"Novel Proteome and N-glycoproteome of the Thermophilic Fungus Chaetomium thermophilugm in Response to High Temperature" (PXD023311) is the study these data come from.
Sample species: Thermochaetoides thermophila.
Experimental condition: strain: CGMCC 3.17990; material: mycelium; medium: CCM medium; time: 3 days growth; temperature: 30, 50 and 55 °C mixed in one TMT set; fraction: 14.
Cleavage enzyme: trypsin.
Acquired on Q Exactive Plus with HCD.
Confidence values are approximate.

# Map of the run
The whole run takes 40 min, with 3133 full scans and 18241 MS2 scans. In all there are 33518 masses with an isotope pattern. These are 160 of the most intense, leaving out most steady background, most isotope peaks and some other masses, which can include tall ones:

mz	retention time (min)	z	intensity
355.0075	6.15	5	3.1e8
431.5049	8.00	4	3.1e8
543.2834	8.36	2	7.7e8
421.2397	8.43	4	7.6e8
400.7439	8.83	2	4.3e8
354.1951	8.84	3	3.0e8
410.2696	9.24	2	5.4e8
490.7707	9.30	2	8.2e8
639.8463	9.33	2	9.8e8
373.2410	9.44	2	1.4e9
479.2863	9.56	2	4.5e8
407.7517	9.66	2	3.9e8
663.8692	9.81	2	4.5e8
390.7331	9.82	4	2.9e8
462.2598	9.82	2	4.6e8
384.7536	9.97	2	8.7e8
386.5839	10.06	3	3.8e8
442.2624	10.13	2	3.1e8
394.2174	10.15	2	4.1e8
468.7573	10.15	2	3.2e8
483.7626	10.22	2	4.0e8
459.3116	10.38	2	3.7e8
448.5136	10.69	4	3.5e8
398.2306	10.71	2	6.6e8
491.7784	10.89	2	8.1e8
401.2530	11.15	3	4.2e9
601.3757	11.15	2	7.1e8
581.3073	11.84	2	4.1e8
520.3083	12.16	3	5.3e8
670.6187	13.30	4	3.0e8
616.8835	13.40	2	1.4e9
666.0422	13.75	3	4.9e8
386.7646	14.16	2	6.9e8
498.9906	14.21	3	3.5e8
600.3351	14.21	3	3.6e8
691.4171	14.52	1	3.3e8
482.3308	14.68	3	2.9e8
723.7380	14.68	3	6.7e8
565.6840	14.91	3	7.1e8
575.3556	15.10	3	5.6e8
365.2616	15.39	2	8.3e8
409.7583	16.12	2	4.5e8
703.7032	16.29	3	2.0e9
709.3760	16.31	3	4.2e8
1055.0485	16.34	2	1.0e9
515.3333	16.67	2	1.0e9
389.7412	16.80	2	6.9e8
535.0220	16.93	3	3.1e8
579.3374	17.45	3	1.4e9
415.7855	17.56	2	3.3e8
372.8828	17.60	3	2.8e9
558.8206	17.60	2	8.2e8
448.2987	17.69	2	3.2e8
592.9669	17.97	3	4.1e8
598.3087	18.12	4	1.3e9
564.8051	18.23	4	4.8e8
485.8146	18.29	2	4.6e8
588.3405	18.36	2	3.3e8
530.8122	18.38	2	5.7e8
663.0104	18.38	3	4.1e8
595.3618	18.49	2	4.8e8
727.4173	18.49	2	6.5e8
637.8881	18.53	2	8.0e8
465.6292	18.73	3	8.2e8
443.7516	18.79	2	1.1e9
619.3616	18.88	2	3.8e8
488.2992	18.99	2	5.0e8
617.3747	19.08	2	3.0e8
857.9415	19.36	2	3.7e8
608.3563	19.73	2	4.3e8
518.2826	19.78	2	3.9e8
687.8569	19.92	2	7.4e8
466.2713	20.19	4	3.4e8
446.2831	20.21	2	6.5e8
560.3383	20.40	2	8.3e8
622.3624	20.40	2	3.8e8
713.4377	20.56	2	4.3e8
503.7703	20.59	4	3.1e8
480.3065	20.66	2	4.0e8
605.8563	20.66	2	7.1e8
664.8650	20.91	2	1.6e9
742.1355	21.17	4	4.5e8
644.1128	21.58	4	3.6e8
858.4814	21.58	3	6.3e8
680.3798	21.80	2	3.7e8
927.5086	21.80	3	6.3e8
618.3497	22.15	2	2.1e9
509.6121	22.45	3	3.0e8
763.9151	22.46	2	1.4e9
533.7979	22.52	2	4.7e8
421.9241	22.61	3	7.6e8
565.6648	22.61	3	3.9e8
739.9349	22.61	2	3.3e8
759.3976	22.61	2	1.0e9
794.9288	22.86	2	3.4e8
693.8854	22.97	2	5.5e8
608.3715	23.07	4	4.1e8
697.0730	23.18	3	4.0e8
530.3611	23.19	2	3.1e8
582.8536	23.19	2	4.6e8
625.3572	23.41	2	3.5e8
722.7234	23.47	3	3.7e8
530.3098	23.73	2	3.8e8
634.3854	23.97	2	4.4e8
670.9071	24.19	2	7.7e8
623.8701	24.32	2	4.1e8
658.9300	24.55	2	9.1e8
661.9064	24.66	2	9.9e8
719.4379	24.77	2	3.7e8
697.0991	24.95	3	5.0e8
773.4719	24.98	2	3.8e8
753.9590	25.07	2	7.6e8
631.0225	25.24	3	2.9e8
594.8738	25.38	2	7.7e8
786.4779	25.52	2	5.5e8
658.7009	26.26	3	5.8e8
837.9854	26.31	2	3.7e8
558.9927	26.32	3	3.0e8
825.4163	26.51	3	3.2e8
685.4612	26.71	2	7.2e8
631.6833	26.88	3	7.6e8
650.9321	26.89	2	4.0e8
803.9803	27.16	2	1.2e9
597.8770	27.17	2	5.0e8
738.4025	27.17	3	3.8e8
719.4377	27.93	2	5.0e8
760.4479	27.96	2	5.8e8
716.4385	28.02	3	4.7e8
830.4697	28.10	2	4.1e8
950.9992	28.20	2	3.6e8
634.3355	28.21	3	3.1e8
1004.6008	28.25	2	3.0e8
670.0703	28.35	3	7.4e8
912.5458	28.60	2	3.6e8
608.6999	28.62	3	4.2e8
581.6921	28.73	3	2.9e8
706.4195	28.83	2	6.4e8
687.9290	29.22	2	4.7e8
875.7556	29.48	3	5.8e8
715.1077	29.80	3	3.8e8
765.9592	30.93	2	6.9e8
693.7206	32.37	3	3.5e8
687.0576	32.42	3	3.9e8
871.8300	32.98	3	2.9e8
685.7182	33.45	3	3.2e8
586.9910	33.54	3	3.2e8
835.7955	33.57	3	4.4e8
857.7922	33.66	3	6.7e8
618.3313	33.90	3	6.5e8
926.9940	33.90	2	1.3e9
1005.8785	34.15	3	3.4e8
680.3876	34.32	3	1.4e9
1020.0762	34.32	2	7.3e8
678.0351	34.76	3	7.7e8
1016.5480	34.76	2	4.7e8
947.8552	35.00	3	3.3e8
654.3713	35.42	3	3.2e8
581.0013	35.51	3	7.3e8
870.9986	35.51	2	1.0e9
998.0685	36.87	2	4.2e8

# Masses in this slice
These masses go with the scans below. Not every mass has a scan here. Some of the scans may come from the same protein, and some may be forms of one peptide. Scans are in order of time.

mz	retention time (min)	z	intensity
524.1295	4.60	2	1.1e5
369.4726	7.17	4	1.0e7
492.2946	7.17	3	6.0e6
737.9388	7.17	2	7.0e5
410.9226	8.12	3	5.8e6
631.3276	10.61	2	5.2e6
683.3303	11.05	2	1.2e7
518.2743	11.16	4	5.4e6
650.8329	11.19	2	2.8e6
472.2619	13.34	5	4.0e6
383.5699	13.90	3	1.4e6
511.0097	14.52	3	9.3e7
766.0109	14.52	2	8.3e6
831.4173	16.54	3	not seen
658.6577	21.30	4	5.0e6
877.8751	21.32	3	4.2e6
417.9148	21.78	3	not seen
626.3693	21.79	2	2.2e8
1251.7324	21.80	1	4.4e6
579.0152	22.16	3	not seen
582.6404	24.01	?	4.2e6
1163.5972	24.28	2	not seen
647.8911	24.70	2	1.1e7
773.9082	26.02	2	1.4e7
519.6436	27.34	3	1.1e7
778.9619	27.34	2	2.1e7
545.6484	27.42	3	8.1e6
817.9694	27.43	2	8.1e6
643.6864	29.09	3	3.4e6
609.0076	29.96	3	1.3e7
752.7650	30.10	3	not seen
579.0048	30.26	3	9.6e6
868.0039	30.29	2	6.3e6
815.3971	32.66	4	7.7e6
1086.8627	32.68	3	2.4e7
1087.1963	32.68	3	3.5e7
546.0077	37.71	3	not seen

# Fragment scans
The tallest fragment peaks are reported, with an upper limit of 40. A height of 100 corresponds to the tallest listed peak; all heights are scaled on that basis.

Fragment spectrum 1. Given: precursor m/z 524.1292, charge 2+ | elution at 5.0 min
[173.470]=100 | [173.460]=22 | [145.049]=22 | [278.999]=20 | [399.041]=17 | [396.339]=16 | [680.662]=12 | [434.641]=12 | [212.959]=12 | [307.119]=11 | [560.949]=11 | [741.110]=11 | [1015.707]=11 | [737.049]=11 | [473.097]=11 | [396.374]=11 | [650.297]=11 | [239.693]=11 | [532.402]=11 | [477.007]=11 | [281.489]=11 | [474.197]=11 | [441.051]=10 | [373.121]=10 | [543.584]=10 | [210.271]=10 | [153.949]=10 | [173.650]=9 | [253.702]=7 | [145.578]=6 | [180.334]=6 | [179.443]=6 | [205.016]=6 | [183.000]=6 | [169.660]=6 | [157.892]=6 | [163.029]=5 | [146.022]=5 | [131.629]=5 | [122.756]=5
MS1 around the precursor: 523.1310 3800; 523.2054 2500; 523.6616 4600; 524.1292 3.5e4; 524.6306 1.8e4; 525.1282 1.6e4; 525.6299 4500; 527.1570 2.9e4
ID: none found

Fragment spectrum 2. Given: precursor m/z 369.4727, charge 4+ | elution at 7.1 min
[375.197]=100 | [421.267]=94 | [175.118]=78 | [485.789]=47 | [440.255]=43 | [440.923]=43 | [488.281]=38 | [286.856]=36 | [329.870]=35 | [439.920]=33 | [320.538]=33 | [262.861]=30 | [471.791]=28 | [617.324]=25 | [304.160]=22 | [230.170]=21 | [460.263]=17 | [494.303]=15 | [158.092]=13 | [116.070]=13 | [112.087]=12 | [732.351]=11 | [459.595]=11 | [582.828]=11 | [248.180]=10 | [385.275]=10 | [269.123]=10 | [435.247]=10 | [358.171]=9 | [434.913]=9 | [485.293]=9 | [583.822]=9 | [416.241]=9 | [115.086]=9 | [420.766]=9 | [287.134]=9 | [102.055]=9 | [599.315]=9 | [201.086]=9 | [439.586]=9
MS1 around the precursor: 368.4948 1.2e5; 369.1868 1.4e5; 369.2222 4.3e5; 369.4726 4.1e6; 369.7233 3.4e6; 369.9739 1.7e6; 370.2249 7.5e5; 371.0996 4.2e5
ID: [TMT6plex]-K[TMT6plex]RDEIAER
Probability: 99%
Not ruled out: none close
Marked peaks:
ion	m/z
y1	175.118
y2	304.160
y3	375.197
y4	488.281
y5	617.324
y6	732.351
b3(3+)	286.856
b4(2+)	494.303
b4(3+)	329.870
y1-17	158.092
y2-17	287.134
y3-17	358.171
y5-18	599.315
b3-17(2+)	421.267
b4-18(2+)	485.293
b4-17(2+)	485.789
internal AE	201.086
imm(E)	102.055
imm(R-17)	112.087
whole tag	230.170

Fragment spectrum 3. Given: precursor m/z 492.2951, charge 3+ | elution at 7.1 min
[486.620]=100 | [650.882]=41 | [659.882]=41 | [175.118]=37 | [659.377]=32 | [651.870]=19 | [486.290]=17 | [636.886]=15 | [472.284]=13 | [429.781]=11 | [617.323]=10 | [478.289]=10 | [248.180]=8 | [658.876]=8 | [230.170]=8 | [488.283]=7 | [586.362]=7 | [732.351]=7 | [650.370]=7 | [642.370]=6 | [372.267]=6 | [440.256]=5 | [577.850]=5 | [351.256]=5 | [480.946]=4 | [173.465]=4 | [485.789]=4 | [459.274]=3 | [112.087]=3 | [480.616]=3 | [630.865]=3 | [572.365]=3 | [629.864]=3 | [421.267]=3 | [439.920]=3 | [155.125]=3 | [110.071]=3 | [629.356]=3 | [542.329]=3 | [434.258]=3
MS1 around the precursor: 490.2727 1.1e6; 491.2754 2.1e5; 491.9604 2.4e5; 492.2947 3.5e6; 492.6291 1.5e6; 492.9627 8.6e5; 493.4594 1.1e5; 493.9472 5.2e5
Same neutral mass as scan 2, in a different charge state and at about the same time. Shared peaks include scan 2's y1, y4, y5 and y6.
ID: [TMT6plex]-K[TMT6plex]RDEIAER
Probability: 98%
Not ruled out: none close
Marked peaks:
ion	m/z
y1	175.118
y4	488.283
y5	617.323
y6	732.351
b2(2+)	372.267
b3(2+)	429.781
b6(2+)	586.362
b7(2+)	650.882
b3-17(2+)	421.267
b4-17(2+)	485.789
b5-17(2+)	542.329
b6-17(2+)	577.850
b7-17(2+)	642.370
precursor-18(3+)	486.290
precursor-17(3+)	486.620
imm(R-17)	112.087
whole tag	230.170

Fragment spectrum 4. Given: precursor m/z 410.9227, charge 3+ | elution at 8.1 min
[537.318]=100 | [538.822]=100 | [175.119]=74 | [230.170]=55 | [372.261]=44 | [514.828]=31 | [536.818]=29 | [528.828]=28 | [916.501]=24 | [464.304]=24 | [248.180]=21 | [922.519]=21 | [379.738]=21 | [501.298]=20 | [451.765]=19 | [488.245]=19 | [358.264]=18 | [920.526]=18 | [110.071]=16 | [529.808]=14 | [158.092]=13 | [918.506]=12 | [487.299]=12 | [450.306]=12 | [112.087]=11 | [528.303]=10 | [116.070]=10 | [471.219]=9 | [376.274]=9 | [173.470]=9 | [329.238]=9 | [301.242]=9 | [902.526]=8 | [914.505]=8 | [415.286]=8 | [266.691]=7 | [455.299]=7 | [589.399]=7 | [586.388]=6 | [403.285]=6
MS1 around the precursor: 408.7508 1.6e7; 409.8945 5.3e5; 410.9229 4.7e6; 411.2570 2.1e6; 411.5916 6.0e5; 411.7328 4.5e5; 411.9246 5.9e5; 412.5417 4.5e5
ID: [TMT6plex]-VGK[TMT6plex]PSER
Probability: 95%
Not ruled out: none close
Marked peaks:
ion	m/z
y1	175.119
y4	488.245
y6	902.526
y6(2+)	451.765
b1	329.238
b3(2+)	372.261
b5(2+)	464.304
b6(2+)	528.828
y1-17	158.092
y4-17	471.219
b5-18(2+)	455.299
a1	301.242
a2	358.264
imm(R-17)	112.087
whole tag	230.170

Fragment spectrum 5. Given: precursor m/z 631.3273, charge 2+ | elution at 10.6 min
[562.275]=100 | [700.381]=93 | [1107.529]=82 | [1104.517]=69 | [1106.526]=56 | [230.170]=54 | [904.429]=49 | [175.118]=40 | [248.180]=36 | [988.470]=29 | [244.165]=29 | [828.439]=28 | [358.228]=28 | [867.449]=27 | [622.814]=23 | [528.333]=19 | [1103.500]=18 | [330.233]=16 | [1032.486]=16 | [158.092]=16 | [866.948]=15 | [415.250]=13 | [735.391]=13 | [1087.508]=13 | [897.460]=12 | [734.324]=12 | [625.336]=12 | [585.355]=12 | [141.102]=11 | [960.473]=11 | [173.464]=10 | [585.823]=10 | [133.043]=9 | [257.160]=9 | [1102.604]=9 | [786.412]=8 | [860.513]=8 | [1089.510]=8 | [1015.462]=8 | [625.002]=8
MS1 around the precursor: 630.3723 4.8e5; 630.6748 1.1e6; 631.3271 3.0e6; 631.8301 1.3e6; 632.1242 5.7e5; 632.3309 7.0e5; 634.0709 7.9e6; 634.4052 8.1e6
ID: [TMT6plex]-QGLGDQC[Carbamidomethyl]VR
Probability: 99%
Not ruled out: none close
Marked peaks:
ion	m/z
y1	175.118
y4	562.275
y6	734.324
y8	904.429
b1	358.228
b2	415.250
b3	528.333
b4	585.355
b5	700.381
b6	828.439
b7	988.470
y1-17	158.092
y2-17	257.160
a1	330.233
a7	960.473
precursor-17(2+)	622.814
imm(C(cam))	133.043
whole tag	230.170

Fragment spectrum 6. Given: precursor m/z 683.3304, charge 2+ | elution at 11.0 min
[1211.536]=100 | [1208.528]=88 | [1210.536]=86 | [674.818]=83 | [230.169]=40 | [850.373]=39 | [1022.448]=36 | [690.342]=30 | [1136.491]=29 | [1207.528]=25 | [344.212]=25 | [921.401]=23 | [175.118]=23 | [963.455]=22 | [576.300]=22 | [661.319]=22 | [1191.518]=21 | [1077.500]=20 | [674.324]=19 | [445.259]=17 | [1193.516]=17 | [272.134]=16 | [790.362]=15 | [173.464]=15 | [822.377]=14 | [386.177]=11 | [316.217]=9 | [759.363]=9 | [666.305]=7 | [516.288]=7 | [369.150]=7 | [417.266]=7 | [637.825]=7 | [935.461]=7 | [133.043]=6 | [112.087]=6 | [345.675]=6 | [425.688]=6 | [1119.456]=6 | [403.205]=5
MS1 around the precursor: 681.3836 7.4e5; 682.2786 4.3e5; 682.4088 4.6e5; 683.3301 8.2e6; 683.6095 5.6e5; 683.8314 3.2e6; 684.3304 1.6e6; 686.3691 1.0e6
ID: [TMT6plex]-NTMNC[Carbamidomethyl]LNNR
Probability: 99%
Not ruled out: none close
Marked peaks:
ion	m/z
y1	175.118
y3	403.205
y4	516.288
y6	790.362
y7	921.401
y8	1022.448
b1	344.212
b2	445.259
b3	576.300
b4	690.342
b5	850.373
b6	963.455
b7	1077.500
y2-17	272.134
y3-17	386.177
a1	316.217
a2	417.266
a5	822.377
a6	935.461
precursor-18(2+)	674.324
precursor-17(2+)	674.818
imm(R-17)	112.087
imm(C(cam))	133.043
whole tag	230.169

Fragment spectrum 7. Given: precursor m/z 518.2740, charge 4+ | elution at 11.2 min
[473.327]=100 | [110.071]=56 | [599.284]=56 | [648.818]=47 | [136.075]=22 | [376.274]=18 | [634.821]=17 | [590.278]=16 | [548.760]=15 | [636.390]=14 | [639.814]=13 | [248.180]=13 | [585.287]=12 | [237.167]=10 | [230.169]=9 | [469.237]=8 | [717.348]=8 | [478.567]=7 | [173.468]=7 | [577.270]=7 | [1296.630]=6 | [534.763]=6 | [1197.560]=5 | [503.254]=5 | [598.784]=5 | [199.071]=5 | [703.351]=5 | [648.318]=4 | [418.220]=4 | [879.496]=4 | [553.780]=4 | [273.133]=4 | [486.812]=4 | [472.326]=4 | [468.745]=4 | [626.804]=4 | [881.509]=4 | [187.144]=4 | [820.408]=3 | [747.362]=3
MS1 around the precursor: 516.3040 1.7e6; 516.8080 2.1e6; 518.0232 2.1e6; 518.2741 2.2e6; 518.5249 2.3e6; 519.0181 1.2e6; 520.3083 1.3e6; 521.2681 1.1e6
ID: no reliable match

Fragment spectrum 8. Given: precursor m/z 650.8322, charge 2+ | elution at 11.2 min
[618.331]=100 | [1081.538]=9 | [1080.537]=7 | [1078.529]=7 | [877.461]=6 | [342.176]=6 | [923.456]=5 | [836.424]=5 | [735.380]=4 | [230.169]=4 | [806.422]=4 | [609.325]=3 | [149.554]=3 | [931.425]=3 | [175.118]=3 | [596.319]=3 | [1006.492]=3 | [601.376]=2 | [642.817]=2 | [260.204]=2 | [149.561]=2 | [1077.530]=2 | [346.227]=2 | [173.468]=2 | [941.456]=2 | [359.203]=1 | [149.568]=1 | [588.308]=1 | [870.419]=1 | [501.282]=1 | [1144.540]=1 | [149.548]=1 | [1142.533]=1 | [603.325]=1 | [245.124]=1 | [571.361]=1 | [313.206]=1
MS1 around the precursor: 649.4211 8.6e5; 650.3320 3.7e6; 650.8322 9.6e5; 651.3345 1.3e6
ID: [TMT6plex]-M[Oxidation]STFSAAPSR with an M+1 precursor
Probability: 99%
Not ruled out: none close
Marked peaks:
ion	m/z
y1	175.118
y3	359.203
y5	501.282
y6	588.308
y7	735.380
y8	836.424
y9	923.456
b6	870.419
b7	941.456
y2-17	245.124
y3-17	342.176
b6-64	806.422
b7-64	877.461
precursor-64(2+)	618.331
whole tag	230.169

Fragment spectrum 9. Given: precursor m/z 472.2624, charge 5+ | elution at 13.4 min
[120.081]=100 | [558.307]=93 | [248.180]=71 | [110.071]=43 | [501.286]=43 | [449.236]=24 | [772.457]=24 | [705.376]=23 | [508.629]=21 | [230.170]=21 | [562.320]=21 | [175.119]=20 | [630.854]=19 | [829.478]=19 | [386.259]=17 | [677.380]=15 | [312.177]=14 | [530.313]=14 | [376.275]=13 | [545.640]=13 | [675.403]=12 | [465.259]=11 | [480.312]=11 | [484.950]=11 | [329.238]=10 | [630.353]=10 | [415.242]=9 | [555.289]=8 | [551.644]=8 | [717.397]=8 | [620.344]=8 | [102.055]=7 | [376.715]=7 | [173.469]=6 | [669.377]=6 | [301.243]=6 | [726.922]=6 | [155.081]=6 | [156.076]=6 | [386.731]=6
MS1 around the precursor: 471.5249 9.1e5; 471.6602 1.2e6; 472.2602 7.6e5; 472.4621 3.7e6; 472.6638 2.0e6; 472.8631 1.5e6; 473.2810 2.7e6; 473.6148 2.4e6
ID: [TMT6plex]-MGLLAGGSHGPTTTLEDLK[TMT6plex] with an M+1 precursor
Probability: 50%
Not ruled out: [TMT6plex]-VGSGSYTSAK[TMT6plex]AWVTDITR (prob. 15%); anything else (prob. 35%)
More than one sequence is compatible with the scan.
Marked peaks for the first candidate:
ion	m/z
y1	376.275
b6	772.457
b7	829.478
b13(2+)	705.376
y5-17(2+)	415.242
imm(E)	102.055
imm(H)	110.071
whole tag	230.170

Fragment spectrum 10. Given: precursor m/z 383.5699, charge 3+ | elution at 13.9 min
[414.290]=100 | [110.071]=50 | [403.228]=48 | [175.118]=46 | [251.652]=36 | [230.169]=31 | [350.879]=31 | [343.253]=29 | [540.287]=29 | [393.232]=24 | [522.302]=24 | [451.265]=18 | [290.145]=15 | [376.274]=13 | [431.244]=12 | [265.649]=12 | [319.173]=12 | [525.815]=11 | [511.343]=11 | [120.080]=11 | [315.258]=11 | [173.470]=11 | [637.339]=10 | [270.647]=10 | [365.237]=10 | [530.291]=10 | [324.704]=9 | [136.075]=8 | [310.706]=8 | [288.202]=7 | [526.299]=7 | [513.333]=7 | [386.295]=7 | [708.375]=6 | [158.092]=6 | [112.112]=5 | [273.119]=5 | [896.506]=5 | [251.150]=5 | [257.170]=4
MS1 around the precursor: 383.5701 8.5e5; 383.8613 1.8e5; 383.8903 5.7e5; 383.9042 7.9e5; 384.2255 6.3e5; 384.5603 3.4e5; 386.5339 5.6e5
ID: no confident match

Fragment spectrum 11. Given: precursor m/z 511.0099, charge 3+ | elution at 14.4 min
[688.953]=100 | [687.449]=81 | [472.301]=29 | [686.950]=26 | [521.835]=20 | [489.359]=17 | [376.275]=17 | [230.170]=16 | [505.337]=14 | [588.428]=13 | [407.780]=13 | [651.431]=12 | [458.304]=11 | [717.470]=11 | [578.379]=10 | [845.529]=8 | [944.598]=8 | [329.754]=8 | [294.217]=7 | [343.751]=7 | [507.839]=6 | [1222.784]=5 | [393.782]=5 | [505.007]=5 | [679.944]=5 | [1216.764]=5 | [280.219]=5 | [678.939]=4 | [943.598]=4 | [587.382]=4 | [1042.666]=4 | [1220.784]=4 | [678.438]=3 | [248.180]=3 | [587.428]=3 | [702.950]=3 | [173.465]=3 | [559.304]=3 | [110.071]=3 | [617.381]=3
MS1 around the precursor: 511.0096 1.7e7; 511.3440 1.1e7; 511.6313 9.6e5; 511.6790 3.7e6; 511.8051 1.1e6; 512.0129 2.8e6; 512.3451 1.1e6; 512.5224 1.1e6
ID: [TMT6plex]-K[TMT6plex]VQEVIK[TMT6plex]
Probability: 99%
Not ruled out: none close
Marked peaks:
ion	m/z
y1	376.275
y2	489.359
y3	588.428
y4	717.470
y5	845.529
y6	944.598
b1	587.428
b1(2+)	294.217
b2(2+)	343.751
b3(2+)	407.780
b4	943.598
b4(2+)	472.301
b5	1042.666
b5(2+)	521.835
b6(2+)	578.379
precursor-18(3+)	505.007
precursor-17(3+)	505.337
whole tag	230.170

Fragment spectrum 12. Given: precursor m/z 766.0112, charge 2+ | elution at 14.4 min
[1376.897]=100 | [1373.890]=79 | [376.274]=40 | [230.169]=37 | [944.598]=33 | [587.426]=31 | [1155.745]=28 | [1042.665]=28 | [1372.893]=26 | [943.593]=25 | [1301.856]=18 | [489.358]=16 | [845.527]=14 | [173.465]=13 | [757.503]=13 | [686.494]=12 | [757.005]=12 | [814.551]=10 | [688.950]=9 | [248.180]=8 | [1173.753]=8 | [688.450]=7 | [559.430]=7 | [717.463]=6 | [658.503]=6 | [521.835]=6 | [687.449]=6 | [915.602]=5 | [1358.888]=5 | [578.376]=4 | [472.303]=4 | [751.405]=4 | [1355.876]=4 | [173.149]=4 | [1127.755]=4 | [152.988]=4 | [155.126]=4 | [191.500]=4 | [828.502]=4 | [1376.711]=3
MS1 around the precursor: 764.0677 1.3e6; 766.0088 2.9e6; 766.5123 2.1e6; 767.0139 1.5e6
Same neutral mass as scan 11, in a different charge state and at about the same time. Shared peaks include that scan's b5, b5(2+), b6(2+), y1, y2, y4, y5 and y6.
ID: [TMT6plex]-K[TMT6plex]VQEVIK[TMT6plex]
Probability: 98%
Not ruled out: none close
Marked peaks:
ion	m/z
y1	376.274
y2	489.358
y4	717.463
y5	845.527
y6	944.598
b1	587.426
b2	686.494
b3	814.551
b4	943.593
b4(2+)	472.303
b5	1042.665
b5(2+)	521.835
b6	1155.745
b6(2+)	578.376
y5-17	828.502
a1	559.430
a2	658.503
a4	915.602
a6	1127.755
precursor-18(2+)	757.005
precursor-17(2+)	757.503
whole tag	230.169

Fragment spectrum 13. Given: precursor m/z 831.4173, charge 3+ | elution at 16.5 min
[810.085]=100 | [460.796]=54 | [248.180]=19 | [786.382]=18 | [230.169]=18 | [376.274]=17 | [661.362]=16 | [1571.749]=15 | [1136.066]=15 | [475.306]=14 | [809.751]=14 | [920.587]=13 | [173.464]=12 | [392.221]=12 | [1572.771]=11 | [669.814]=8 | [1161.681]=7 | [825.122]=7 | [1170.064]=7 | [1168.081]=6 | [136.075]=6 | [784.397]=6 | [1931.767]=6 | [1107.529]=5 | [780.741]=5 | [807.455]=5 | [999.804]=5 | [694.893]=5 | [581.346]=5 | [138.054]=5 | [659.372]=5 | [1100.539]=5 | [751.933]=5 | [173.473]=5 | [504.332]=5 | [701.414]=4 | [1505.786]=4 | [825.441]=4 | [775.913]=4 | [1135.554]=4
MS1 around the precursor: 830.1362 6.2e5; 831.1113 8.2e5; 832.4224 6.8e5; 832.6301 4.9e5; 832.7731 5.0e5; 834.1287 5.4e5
ID: [TMT6plex]-GISQM[Oxidation]YMDC[Carbamidomethyl]PDESK[TMT6plex]K[TMT6plex]
Probability: 80%
Not ruled out: [TMT6plex]-GISQMYM[Oxidation]DC[Carbamidomethyl]PDESK[TMT6plex]K[TMT6plex] (prob. 10%)
Same sequence; the site is what is uncertain.
Marked peaks for the first candidate:
ion	m/z
y1	376.274
y4(2+)	475.306
y6	1161.681
y6(2+)	581.346
y7(2+)	661.362
y9(2+)	784.397
b8-64	1107.529
precursor-64(3+)	810.085
imm(Y)	136.075
whole tag	230.169

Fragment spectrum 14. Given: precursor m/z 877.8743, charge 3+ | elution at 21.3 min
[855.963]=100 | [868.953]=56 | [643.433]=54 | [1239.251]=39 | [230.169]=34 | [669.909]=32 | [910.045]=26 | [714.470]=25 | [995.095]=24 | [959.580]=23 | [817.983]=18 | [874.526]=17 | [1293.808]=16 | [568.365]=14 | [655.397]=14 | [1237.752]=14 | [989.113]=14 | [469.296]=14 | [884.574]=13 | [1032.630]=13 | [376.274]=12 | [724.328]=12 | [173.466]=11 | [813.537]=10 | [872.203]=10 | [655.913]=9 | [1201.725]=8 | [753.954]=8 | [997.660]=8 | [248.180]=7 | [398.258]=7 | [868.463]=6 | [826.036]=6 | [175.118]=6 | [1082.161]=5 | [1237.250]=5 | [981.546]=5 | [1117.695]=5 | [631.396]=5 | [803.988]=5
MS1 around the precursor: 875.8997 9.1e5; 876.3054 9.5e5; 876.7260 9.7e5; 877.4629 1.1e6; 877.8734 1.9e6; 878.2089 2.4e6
ID: [TMT6plex]-PAAVSPTQK[TMT6plex]PAQLAVAPGLK[TMT6plex]
Probability: 99%
Not ruled out: none close
Marked peaks:
ion	m/z
y1	376.274
y4	643.433
y5	714.470
y6	813.537
y7	884.574
y8	997.660
y11	1293.808
y12(2+)	826.036
y15(2+)	989.113
y16(2+)	1032.630
y17(2+)	1082.161
b2	398.258
b3	469.296
b4	568.365
b5	655.397
b8	981.546
b9(2+)	669.909
b11(2+)	753.954
b12(2+)	817.983
b13(2+)	874.526
b14(2+)	910.045
b15(2+)	959.580
b16(2+)	995.095
precursor-17(3+)	872.203
whole tag	230.169

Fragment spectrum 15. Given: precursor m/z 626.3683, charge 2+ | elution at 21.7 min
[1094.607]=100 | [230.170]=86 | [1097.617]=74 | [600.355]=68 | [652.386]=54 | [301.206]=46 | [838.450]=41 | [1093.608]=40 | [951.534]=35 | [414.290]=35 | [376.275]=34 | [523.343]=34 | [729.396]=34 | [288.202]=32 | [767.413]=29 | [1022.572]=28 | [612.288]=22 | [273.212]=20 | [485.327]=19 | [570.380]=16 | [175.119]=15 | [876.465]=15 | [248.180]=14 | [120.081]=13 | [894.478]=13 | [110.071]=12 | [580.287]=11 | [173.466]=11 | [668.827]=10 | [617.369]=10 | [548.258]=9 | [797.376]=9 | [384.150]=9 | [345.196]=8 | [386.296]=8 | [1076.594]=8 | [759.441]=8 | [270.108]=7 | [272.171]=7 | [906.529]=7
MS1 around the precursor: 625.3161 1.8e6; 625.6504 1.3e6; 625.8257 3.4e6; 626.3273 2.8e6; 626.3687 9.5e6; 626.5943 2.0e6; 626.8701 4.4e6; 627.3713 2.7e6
ID: [TMT6plex]-ALADEFK[TMT6plex]
Probability: 99%
Not ruled out: none close
Marked peaks:
ion	m/z
y1	376.275
y2	523.343
y3	652.386
y4	767.413
y5	838.450
y6	951.534
b1	301.206
b2	414.290
b3	485.327
b4	600.355
b5	729.396
b6	876.465
a1	273.212
a2	386.296
precursor-18(2+)	617.369
imm(F)	120.081
whole tag	230.170

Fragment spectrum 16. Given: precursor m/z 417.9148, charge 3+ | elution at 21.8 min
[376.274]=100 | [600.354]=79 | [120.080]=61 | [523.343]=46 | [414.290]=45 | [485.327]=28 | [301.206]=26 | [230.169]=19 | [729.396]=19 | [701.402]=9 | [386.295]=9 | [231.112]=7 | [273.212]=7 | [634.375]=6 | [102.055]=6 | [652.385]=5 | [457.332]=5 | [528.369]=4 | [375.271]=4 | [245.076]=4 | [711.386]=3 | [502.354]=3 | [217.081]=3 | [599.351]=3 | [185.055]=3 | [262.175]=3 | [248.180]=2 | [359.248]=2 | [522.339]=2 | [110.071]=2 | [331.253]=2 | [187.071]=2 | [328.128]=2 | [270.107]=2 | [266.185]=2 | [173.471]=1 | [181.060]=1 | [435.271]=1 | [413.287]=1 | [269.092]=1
Same neutral mass as scan 15, at another charge and at about the same time. Shared peaks include scan 15's b1, b2, b3, b4, b5, y1, y2 and y3.
ID: [TMT6plex]-ALADEFK[TMT6plex]
Probability: 99%
Not ruled out: none close
Marked peaks:
ion	m/z
y1	376.274
y2	523.343
y2(2+)	262.175
y3	652.385
b1	301.206
b2	414.290
b3	485.327
b4	600.354
b5	729.396
y1-17	359.248
y3-18	634.375
b5-18	711.386
a1	273.212
a2	386.295
a3	457.332
a5	701.402
internal AD	187.071
internal DE-28	217.081
internal DE	245.076
imm(E)	102.055
imm(F)	120.080
whole tag	230.169

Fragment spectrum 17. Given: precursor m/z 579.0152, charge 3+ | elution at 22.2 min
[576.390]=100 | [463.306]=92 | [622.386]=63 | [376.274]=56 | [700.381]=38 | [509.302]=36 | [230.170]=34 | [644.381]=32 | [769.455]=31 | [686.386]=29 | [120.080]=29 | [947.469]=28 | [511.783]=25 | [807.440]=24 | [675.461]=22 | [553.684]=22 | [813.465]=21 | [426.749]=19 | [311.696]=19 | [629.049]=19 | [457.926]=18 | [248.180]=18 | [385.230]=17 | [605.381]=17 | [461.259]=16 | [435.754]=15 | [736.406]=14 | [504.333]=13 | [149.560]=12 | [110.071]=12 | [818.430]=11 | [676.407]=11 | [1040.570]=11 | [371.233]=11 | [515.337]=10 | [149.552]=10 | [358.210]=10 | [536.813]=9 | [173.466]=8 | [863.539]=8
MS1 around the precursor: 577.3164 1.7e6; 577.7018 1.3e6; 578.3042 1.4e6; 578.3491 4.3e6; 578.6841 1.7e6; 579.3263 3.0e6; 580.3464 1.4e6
ID: [TMT6plex]-HAALFTSTVLSK[TMT6plex] with an M+2 precursor
Probability: 99%
Not ruled out: none close
Marked peaks:
ion	m/z
y1	376.274
y2	463.306
y3	576.390
y4	675.461
y6	863.539
b3	509.302
b4	622.386
b4(2+)	311.696
b5	769.455
b5(2+)	385.230
b6(2+)	435.754
b6-18(2+)	426.749
b8-18	1040.570
imm(H)	110.071
imm(F)	120.080
whole tag	230.170

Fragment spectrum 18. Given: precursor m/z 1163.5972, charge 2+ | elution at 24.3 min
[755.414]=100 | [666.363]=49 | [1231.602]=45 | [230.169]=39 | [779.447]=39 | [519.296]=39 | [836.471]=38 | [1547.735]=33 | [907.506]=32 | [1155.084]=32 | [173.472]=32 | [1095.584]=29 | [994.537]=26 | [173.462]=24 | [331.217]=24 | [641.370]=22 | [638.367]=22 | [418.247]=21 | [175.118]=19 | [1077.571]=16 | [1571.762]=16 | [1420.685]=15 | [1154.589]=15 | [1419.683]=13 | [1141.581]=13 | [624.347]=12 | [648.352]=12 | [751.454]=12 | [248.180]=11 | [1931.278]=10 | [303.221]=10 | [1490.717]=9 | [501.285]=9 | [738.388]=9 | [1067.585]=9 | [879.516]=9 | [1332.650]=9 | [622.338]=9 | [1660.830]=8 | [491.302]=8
ID: [TMT6plex]-TSTFLGASTPYTDNPALANR
Probability: 99%
Not ruled out: none close
Marked peaks:
ion	m/z
y1	175.118
y6	641.370
y7	755.414
y11	1231.602
y12	1332.650
y13	1419.683
y14	1490.717
y15	1547.735
y16	1660.830
b1	331.217
b2	418.247
b3	519.296
b4	666.363
b5	779.447
b6	836.471
b7	907.506
b8	994.537
b9	1095.584
b13	1571.762
y6-17	624.347
y7-17	738.388
b3-18	501.285
b4-18	648.352
b9-18	1077.571
a1	303.221
a3	491.302
a4	638.367
a5	751.454
a7	879.516
a9	1067.585
precursor-18(2+)	1154.589
precursor-17(2+)	1155.084
whole tag	230.169
y13 isotope	1420.685

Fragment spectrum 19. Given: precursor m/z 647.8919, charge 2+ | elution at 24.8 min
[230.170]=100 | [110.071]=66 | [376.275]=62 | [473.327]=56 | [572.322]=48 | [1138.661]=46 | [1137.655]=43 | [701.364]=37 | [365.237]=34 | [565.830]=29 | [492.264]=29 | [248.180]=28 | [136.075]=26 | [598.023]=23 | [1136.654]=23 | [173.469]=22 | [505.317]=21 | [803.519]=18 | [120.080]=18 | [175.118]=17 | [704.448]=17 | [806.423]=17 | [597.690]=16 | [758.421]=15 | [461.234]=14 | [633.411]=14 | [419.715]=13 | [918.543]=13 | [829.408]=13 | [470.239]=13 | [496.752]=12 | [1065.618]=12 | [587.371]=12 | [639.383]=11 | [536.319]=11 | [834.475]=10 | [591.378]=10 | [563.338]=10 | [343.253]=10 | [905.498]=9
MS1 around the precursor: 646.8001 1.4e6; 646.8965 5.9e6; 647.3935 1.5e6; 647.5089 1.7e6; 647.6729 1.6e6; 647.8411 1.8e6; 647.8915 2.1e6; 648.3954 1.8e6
ID: [TMT6plex]-FDVSQLK[TMT6plex]
Probability: 99%
Not ruled out: none close
Marked peaks:
ion	m/z
y1	376.275
y4	704.448
y5	803.519
y6	918.543
b2	492.264
b5	806.423
a3	563.338
precursor-17(2+)	639.383
imm(F)	120.080
whole tag	230.170

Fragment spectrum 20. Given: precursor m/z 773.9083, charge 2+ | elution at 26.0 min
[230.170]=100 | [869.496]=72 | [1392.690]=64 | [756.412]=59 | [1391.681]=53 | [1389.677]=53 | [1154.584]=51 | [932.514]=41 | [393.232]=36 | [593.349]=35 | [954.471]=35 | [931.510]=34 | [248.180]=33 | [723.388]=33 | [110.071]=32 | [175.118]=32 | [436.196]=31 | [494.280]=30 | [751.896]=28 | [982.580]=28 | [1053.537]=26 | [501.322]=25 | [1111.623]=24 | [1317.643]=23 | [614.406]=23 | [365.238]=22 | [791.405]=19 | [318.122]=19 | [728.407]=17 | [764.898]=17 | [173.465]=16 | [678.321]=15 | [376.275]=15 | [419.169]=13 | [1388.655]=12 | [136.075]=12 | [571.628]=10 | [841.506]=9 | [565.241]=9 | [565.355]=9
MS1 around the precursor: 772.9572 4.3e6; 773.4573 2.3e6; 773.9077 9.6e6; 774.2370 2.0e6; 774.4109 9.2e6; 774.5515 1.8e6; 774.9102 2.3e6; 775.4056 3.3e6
ID: [TMT6plex]-YTVYLIETC[Carbamidomethyl]R
Probability: 99%
Not ruled out: none close
Marked peaks:
ion	m/z
y1	175.118
y3	436.196
y4	565.241
y5	678.321
y6	791.405
y7	954.471
y8	1053.537
y9	1154.584
b1	393.232
b2	494.280
b3	593.349
b4	756.412
b5	869.496
b6	982.580
b7	1111.623
y2-17	318.122
y3-17	419.169
a1	365.238
a3	565.355
a5	841.506
precursor-18(2+)	764.898
imm(Y)	136.075
whole tag	230.170

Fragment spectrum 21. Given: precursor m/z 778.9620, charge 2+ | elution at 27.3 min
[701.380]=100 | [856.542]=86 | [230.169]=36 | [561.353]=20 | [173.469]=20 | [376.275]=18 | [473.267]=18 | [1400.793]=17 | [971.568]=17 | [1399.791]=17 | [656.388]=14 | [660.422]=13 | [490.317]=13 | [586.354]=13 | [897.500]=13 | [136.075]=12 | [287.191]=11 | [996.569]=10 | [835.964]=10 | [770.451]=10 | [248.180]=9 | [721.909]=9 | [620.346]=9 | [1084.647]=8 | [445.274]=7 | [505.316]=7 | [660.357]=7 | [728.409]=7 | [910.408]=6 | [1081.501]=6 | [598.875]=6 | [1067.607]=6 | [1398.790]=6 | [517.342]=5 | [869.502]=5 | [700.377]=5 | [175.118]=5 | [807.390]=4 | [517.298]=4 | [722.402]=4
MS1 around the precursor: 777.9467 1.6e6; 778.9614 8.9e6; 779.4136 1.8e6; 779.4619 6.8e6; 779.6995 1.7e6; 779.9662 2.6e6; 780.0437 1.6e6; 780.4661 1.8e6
ID: [TMT6plex]-GWLDPVVANK[TMT6plex]
Probability: 99%
Not ruled out: none close
Marked peaks:
ion	m/z
y1	376.275
y2	490.317
y3	561.353
y4	660.422
y6	856.542
y7	971.568
y8	1084.647
b1	287.191
b2	473.267
b3	586.354
b4	701.380
b6	897.500
b7	996.569
b8	1067.607
a2	445.274
a6	869.502
precursor-17(2+)	770.451
whole tag	230.169

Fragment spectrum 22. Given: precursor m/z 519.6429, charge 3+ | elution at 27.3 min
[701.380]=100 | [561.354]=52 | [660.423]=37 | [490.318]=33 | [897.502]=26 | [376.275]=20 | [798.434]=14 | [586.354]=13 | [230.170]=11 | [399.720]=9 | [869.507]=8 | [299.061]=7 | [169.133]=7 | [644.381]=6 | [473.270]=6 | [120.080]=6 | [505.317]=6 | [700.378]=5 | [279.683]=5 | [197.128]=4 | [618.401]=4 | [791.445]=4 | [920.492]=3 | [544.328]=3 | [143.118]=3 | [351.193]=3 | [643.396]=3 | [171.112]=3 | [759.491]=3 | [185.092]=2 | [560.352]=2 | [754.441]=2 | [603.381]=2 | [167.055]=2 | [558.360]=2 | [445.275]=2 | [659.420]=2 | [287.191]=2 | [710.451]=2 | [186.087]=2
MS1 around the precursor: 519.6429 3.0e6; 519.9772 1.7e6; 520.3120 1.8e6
The same neutral mass as scan 21, in a different charge state and at about the same time. Shared peaks include scan 21's b2, b3, b4, b6, y1, y2, y3 and y4.
ID: [TMT6plex]-GWLDPVVANK[TMT6plex]
Probability: 99%
Not ruled out: none close
Marked peaks:
ion	m/z
y1	376.275
y2	490.318
y3	561.354
y4	660.423
y5	759.491
b1	287.191
b2	473.270
b3	586.354
b4	701.380
b5	798.434
b6	897.502
y3-17	544.328
y4-17	643.396
a2	445.275
a3	558.360
a6	869.507
internal VA-28	143.118
internal PV-28	169.133
internal VA	171.112
internal AN	186.087
internal PV	197.128
whole tag	230.170

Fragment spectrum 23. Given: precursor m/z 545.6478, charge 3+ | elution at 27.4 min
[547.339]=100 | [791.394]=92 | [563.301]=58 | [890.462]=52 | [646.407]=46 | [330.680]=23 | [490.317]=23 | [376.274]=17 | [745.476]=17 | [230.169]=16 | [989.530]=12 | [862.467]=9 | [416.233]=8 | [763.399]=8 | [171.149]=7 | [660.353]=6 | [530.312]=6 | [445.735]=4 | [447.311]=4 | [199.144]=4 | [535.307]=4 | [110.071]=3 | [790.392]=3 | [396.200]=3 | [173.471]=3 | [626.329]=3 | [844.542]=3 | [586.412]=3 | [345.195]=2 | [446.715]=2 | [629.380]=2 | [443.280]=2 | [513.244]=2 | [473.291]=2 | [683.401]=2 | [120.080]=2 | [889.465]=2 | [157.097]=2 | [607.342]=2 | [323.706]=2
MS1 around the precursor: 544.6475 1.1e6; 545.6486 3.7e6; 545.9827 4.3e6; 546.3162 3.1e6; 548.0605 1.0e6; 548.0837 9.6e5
ID: [TMT6plex]-DAFPMVVVGNK[TMT6plex]
Probability: 99%
Not ruled out: none close
Marked peaks:
ion	m/z
y1	376.274
y2	490.317
y3	547.339
y4	646.407
y4(2+)	323.706
y5	745.476
y6	844.542
b1	345.195
b2	416.233
b3	563.301
b4	660.353
b5	791.394
b6	890.462
b7	989.530
y2-17	473.291
y3-17	530.312
y4-17	629.380
a3	535.307
a5	763.399
a6	862.467
internal VG	157.097
internal VV-28	171.149
internal VV	199.144
imm(F)	120.080
whole tag	230.169

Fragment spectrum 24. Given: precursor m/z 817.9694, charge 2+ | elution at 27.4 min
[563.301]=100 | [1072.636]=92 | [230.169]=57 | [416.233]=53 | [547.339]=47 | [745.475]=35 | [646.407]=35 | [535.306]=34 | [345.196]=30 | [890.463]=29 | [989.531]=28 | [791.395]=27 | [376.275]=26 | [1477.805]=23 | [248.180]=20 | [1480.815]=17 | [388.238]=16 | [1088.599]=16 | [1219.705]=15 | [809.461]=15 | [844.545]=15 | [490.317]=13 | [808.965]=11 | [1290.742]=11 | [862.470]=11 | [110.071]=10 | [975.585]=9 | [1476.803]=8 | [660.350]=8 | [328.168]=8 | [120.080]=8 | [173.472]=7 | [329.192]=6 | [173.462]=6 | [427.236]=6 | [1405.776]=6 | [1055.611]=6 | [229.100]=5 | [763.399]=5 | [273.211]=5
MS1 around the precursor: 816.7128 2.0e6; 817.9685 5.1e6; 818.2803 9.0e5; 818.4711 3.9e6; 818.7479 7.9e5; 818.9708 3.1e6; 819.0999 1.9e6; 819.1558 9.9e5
The same neutral mass as scan 23, at another charge and at about the same time. Shared peaks include scan 23's b6, b7, y1, y2, y3, y4, y5 and y6.
ID: [TMT6plex]-DAFPMVVVGNK[TMT6plex]
Probability: 99%
Not ruled out: none close
Marked peaks:
ion	m/z
y1	376.275
y2	490.317
y3	547.339
y4	646.407
y5	745.475
y6	844.545
y7	975.585
y8	1072.636
y9	1219.705
y10	1290.742
b1	345.196
b2	416.233
b3	563.301
b4	660.350
b5	791.395
b6	890.463
b7	989.531
b8	1088.599
y8-17	1055.611
a2	388.238
a3	535.306
a5	763.399
a6	862.470
precursor-18(2+)	808.965
precursor-17(2+)	809.461
internal PM	229.100
internal PMV	328.168
internal PMVV	427.236
imm(F)	120.080
whole tag	230.169

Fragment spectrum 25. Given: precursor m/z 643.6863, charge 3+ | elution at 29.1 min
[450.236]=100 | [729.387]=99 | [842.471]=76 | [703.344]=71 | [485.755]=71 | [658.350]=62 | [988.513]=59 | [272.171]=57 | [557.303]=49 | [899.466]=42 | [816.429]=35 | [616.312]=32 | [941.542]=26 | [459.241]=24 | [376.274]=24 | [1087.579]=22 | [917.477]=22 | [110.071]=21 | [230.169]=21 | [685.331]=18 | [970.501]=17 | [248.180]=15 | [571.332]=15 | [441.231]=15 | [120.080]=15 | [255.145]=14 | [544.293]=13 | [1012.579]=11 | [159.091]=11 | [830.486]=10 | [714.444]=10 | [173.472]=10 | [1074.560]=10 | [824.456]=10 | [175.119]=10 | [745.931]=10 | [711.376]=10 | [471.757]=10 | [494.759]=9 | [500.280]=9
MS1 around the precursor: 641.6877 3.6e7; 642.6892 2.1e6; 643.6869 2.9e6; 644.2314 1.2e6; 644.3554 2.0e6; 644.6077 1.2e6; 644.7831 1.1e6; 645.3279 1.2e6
ID: [TMT6plex]-AEADSLTAVLATGVEPR
Probability: 99%
Not ruled out: none close
Marked peaks:
ion	m/z
y1	175.119
y2	272.171
y4	500.280
y5	557.303
y6	658.350
y7	729.387
y8	842.471
y9	941.542
y10	1012.579
b4	616.312
b5	703.344
b6	816.429
b7	917.477
b8	988.513
b9	1087.579
y2-17	255.145
y7-18	711.376
y8-18	824.456
b5-18	685.331
b7-18	899.466
b8-18	970.501
whole tag	230.169

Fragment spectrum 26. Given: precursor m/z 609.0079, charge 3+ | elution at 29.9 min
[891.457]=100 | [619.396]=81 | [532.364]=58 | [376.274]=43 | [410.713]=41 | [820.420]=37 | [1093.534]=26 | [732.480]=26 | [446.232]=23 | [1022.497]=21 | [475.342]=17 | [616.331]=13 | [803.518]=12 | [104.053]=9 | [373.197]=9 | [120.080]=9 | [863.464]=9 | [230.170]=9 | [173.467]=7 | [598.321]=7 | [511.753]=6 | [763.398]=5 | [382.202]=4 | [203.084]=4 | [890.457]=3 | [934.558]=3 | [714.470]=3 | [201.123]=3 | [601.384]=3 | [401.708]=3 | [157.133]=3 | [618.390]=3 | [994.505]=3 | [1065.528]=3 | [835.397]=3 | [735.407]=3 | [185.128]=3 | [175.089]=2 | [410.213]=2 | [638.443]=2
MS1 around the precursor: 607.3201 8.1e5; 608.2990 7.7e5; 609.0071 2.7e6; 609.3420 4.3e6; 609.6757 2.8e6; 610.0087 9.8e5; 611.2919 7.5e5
ID: [TMT6plex]-MGPTFGAMALSGVK[TMT6plex]
Probability: 99%
Not ruled out: none close
Marked peaks:
ion	m/z
y1	376.274
y2	475.342
y3	532.364
y4	619.396
y5	732.480
y6	803.518
y7	934.558
b4	616.331
b5	763.398
b6	820.420
b7	891.457
b8	1022.497
b9	1093.534
y4-18	601.384
y5-18	714.470
b4-18	598.321
a5	735.407
a7	863.464
a8	994.505
internal AL-28	157.133
internal AM-28	175.089
internal AL	185.128
internal LS	201.123
internal AM	203.084
imm(M)	104.053
imm(F)	120.080
whole tag	230.170

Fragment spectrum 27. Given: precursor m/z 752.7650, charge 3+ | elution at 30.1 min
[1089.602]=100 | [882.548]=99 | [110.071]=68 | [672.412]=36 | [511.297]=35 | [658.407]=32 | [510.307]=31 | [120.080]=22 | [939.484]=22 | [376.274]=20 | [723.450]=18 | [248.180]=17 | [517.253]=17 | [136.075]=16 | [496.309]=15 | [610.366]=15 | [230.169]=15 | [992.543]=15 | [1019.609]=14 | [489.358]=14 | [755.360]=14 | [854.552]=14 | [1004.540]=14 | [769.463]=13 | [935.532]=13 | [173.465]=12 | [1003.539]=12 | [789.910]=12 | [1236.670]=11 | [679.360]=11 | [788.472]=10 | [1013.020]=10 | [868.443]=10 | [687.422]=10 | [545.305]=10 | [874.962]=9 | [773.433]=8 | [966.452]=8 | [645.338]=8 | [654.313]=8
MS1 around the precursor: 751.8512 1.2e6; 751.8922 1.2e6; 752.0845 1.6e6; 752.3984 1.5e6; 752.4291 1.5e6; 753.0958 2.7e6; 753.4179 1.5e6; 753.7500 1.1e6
ID: [TMT6plex]-ILSEPLHFPGPDIVPPAAR with an M+1 precursor
Probability: 99%
Not ruled out: none close
Marked peaks:
ion	m/z
y5	511.297
y6	610.366
y7	723.450
y9	935.532
y10	992.543
y11	1089.602
y11(2+)	545.305
y12	1236.670
b4	672.412
b5	769.463
b6	882.548
b7	1019.609
b7(2+)	510.307
a6	854.552
imm(H)	110.071
imm(F)	120.080
whole tag	230.169

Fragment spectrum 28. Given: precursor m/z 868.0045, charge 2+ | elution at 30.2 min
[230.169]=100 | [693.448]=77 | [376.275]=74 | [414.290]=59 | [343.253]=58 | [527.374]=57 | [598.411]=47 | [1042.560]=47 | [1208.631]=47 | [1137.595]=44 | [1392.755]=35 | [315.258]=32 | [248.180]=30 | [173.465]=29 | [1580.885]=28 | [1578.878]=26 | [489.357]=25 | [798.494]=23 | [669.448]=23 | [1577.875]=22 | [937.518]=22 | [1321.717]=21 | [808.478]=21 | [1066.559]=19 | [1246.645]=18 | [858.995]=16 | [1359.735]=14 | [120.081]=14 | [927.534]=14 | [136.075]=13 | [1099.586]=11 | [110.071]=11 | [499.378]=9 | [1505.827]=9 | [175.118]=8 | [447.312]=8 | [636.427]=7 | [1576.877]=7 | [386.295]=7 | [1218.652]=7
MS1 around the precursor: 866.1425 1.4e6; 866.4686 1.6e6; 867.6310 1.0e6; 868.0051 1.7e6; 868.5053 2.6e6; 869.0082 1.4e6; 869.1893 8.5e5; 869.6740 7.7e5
ID: [TMT6plex]-IALAAEEDGFLK[TMT6plex]
Probability: 99%
Not ruled out: none close
Marked peaks:
ion	m/z
y1	376.275
y2	489.357
y3	636.427
y4	693.448
y5	808.478
y6	937.518
y7	1066.559
y8	1137.595
y9	1208.631
y10	1321.717
y11	1392.755
b1	343.253
b2	414.290
b3	527.374
b4	598.411
b5	669.448
b6	798.494
b7	927.534
b8	1042.560
b9	1099.586
b10	1246.645
b11	1359.735
a1	315.258
a2	386.295
a3	499.378
a10	1218.652
precursor-18(2+)	858.995
imm(F)	120.081
whole tag	230.169

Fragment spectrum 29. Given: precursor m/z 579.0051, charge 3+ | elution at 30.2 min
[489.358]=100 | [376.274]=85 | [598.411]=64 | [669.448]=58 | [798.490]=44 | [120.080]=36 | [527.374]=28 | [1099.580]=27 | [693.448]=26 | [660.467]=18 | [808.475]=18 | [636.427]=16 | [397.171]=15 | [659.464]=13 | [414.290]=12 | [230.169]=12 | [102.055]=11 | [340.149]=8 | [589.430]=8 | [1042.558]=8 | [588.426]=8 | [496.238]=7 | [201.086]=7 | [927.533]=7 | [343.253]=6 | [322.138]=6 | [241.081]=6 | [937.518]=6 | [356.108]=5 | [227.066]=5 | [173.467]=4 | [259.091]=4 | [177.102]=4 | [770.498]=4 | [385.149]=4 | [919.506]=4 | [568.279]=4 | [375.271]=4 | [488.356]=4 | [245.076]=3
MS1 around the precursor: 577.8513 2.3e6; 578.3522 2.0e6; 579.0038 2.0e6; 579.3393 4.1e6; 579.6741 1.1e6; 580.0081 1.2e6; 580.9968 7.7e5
Same neutral mass as scan 28, at another charge and at about the same time. Shared peaks include scan 28's b8, b9, y1, y2, y3, y4, y5 and y6.
ID: [TMT6plex]-IALAAEEDGFLK[TMT6plex]
Probability: 99%
Not ruled out: none close
Marked peaks:
ion	m/z
y1	376.274
y2	489.358
y3	636.427
y4	693.448
y5	808.475
y6	937.518
b1	343.253
b2	414.290
b3	527.374
b4	598.411
b5	669.448
b6	798.490
b7	927.533
b8	1042.558
b9	1099.580
y6-18	919.506
a6	770.498
internal AE	201.086
internal ED-18	227.066
internal EE-18	241.081
internal ED	245.076
internal EE	259.091
imm(E)	102.055
imm(F)	120.080
whole tag	230.169

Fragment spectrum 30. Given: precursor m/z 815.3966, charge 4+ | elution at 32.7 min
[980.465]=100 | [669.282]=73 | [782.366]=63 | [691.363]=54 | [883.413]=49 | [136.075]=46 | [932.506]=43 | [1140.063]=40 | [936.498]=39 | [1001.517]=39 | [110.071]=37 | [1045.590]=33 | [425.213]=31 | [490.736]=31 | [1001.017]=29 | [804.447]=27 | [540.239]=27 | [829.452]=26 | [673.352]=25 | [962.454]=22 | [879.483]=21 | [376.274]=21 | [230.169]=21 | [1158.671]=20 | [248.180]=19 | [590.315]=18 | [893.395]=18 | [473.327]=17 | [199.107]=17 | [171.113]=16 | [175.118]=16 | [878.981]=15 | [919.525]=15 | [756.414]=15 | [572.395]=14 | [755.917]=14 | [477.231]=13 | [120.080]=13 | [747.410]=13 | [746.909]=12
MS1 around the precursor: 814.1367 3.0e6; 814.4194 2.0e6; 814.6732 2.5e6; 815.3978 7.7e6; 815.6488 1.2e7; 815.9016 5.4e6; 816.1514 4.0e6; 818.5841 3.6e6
ID: [TMT6plex]-SC[Carbamidomethyl]LTIQLIQSHFVDEYDPTIEDSYR
Probability: 99%
Not ruled out: none close
Marked peaks:
ion	m/z
y1	175.118
y3	425.213
y4	540.239
y5	669.282
y6	782.366
y7	883.413
y8	980.465
y8(2+)	490.736
b2	477.231
b3	590.315
b4	691.363
b5	804.447
b6	932.506
b7	1045.590
b8	1158.671
b11(2+)	755.917
b12(2+)	829.452
b13(2+)	878.981
b14(2+)	936.498
b15(2+)	1001.017
b17(2+)	1140.063
y8-18	962.454
b4-18	673.352
b11-18(2+)	746.909
internal PT-28	171.113
internal PT	199.107
imm(H)	110.071
imm(F)	120.080
imm(Y)	136.075
whole tag	230.169
b11-18(2+) isotope	747.410
b11(2+) isotope	756.414
b13(2+) isotope	879.483
b15(2+) isotope	1001.517

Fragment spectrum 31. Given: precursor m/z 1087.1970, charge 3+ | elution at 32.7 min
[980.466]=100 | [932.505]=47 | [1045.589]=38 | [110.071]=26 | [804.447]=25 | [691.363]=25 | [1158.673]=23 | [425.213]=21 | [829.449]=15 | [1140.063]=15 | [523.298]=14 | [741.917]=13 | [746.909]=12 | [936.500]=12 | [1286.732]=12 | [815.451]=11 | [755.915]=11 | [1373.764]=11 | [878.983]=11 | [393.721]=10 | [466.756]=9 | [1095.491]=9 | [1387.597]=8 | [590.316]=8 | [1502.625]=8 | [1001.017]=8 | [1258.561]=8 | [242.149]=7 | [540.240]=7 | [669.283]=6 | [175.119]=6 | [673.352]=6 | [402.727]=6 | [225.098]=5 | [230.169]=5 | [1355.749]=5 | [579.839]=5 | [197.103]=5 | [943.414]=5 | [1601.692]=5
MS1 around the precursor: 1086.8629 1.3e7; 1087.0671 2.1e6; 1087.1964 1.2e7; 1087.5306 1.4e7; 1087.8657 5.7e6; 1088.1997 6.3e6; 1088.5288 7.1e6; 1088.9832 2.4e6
ID: [TMT6plex]-SC[Carbamidomethyl]LTIQLIQSHFVDEYDPTIEDSYR with an M+1 precursor
Probability: 99%
Not ruled out: none close
Marked peaks:
ion	m/z
y1	175.119
y3	425.213
y4	540.240
y5	669.283
y8	980.466
y9	1095.491
y10	1258.561
y11	1387.597
y12	1502.625
y13	1601.692
y15(2+)	943.414
b3	590.316
b4	691.363
b5	804.447
b6	932.505
b7	1045.589
b8	1158.673
b9	1286.732
b10	1373.764
b11(2+)	755.915
b12(2+)	829.449
b13(2+)	878.983
b14(2+)	936.500
b15(2+)	1001.017
b17(2+)	1140.063
b4-18	673.352
b10-18	1355.749
b11-18(2+)	746.909
internal SH-28	197.103
internal SH	225.098
internal IQ	242.149
imm(H)	110.071
whole tag	230.169

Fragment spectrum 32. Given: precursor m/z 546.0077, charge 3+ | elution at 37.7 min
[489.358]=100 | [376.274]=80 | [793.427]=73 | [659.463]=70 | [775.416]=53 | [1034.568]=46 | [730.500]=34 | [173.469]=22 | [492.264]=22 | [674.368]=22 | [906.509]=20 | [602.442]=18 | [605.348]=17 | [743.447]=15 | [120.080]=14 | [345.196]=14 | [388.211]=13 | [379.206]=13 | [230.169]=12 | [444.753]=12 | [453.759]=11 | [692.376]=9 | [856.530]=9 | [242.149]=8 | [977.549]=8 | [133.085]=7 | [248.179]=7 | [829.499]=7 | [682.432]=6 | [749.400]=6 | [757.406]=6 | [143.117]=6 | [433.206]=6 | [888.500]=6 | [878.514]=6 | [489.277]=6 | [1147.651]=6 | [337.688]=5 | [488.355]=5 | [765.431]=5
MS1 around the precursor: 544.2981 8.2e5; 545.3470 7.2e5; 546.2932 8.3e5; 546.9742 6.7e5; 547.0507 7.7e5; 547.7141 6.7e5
ID: [TMT6plex]-N[Deamidated]FISTLAGLLK[TMT6plex]
Probability: 99%
Not ruled out: none close
Marked peaks:
ion	m/z
y1	376.274
y2	489.358
y3	602.442
y4	659.463
y5	730.500
b1	345.196
b2	492.264
b3	605.348
b4	692.376
b5	793.427
b6	906.509
b7	977.549
b8	1034.568
b9	1147.651
b4-18	674.368
b5-18	775.416
b6-18	888.500
a5	765.431
a6	878.514
internal LAG	242.149
imm(F)	120.080
whole tag	230.169

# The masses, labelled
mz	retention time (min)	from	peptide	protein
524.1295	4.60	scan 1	not assigned	-
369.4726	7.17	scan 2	[TMT6plex]-K[TMT6plex]RDEIAER	Putative phosphatidylinositol transporter protein (G0S2K5)
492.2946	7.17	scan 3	[TMT6plex]-K[TMT6plex]RDEIAER	Putative phosphatidylinositol transporter protein (G0S2K5)
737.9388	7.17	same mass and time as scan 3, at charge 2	[TMT6plex]-K[TMT6plex]RDEIAER	Putative phosphatidylinositol transporter protein (G0S2K5)
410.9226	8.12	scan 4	[TMT6plex]-VGK[TMT6plex]PSER	chitin synthase (G0S3N8)
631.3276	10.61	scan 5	[TMT6plex]-QGLGDQC[Carbamidomethyl]VR	RNA helicase (G0SDN5)
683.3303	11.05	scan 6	[TMT6plex]-NTMNC[Carbamidomethyl]LNNR	chitin synthase (G0S3N8)
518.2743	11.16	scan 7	not assigned	-
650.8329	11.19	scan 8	[TMT6plex]-M[Oxidation]STFSAAPSR with an M+1 precursor	chitin synthase (G0S3N8)
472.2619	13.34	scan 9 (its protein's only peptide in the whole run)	[TMT6plex]-MGLLAGGSHGPTTTLEDLK[TMT6plex] with an M+1 precursor (uncertain)	Putative U3 snoRNP protein (G0S872), if the peptide is right (rests on one peptide)
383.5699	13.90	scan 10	not assigned	-
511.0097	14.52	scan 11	[TMT6plex]-K[TMT6plex]VQEVIK[TMT6plex]	RNA helicase (G0SDN5)
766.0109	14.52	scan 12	[TMT6plex]-K[TMT6plex]VQEVIK[TMT6plex]	RNA helicase (G0SDN5)
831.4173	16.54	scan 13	[TMT6plex]-GISQM[Oxidation]YMDC[Carbamidomethyl]PDESK[TMT6plex]K[TMT6plex] (site uncertain)	RNA helicase (G0SDN5)
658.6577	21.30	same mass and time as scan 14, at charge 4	[TMT6plex]-PAAVSPTQK[TMT6plex]PAQLAVAPGLK[TMT6plex]	Thiamine thiazole synthase (G0S2G6)
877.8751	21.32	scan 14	[TMT6plex]-PAAVSPTQK[TMT6plex]PAQLAVAPGLK[TMT6plex]	Thiamine thiazole synthase (G0S2G6)
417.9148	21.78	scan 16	[TMT6plex]-ALADEFK[TMT6plex]	Ras-like protein (G0S3W0)
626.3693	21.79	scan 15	[TMT6plex]-ALADEFK[TMT6plex]	Ras-like protein (G0S3W0)
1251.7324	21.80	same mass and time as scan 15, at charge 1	[TMT6plex]-ALADEFK[TMT6plex]	Ras-like protein (G0S3W0)
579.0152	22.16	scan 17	[TMT6plex]-HAALFTSTVLSK[TMT6plex] with an M+2 precursor	Thiamine thiazole synthase (G0S2G6)
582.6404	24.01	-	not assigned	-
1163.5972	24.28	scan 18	[TMT6plex]-TSTFLGASTPYTDNPALANR	chitin synthase (G0S3N8)
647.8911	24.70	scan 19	[TMT6plex]-FDVSQLK[TMT6plex]	RNA helicase (G0SDN5)
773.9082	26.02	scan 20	[TMT6plex]-YTVYLIETC[Carbamidomethyl]R	Putative phosphatidylinositol transporter protein (G0S2K5)
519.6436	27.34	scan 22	[TMT6plex]-GWLDPVVANK[TMT6plex]	Putative phosphatidylinositol transporter protein (G0S2K5)
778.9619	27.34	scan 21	[TMT6plex]-GWLDPVVANK[TMT6plex]	Putative phosphatidylinositol transporter protein (G0S2K5)
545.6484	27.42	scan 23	[TMT6plex]-DAFPMVVVGNK[TMT6plex]	Ras-like protein (G0S3W0)
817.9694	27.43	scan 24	[TMT6plex]-DAFPMVVVGNK[TMT6plex]	Ras-like protein (G0S3W0)
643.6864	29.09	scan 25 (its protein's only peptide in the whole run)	[TMT6plex]-AEADSLTAVLATGVEPR	J domain-containing protein (G0SF21) (rests on one peptide)
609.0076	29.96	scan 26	[TMT6plex]-MGPTFGAMALSGVK[TMT6plex]	Thiamine thiazole synthase (G0S2G6)
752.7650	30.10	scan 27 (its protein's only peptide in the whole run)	[TMT6plex]-ILSEPLHFPGPDIVPPAAR with an M+1 precursor	non-specific serine/threonine protein kinase (G0S6P6) (rests on one peptide)
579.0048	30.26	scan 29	[TMT6plex]-IALAAEEDGFLK[TMT6plex]	chitin synthase (G0S3N8)
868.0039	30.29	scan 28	[TMT6plex]-IALAAEEDGFLK[TMT6plex]	chitin synthase (G0S3N8)
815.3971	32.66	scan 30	[TMT6plex]-SC[Carbamidomethyl]LTIQLIQSHFVDEYDPTIEDSYR	Ras-like protein (G0S3W0)
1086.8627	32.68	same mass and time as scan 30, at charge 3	[TMT6plex]-SC[Carbamidomethyl]LTIQLIQSHFVDEYDPTIEDSYR	Ras-like protein (G0S3W0)
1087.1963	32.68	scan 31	[TMT6plex]-SC[Carbamidomethyl]LTIQLIQSHFVDEYDPTIEDSYR with an M+1 precursor	Ras-like protein (G0S3W0)
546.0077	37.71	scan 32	[TMT6plex]-N[Deamidated]FISTLAGLLK[TMT6plex]	chitin synthase (G0S3N8)

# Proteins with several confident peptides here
- Scans 2, 3, 20, 21 and 22: 3 peptides of Putative phosphatidylinositol transporter protein (CTHT_0017550, G0S2K5, Chaetomium thermophilum). These scans cover residues 244-253, 318-327 and 414-421 of its 494 residues.
- Scans 4, 6, 8, 18, 28, 29 and 32: 6 peptides of chitin synthase (CTHT_0030060, G0S3N8, Chaetomium thermophilum). These scans cover residues 264-274, 441-452, 1008-1016, 1177-1183, 1639-1658 and 1702-1711 of its 1789 residues.
- Scans 5, 11, 12, 13 and 19: 4 peptides of RNA helicase (CTHT_0052410, G0SDN5, Chaetomium thermophilum). These scans cover residues 310-316, 330-338, 385-399 and 558-564 of its 580 residues.
- Scans 14, 17 and 26: 3 peptides of Thiamine thiazole synthase (CTHT_0017160, G0S2G6, Chaetomium thermophilum). These scans cover residues 3-22, 158-169 and 299-312 of its 330 residues.
- Scans 15, 16, 23, 24, 30 and 31: 3 peptides of Ras-like protein (CTHT_0039070, G0S3W0, Chaetomium thermophilum). These scans cover residues 22-46, 112-122 and 138-144 of its 214 residues.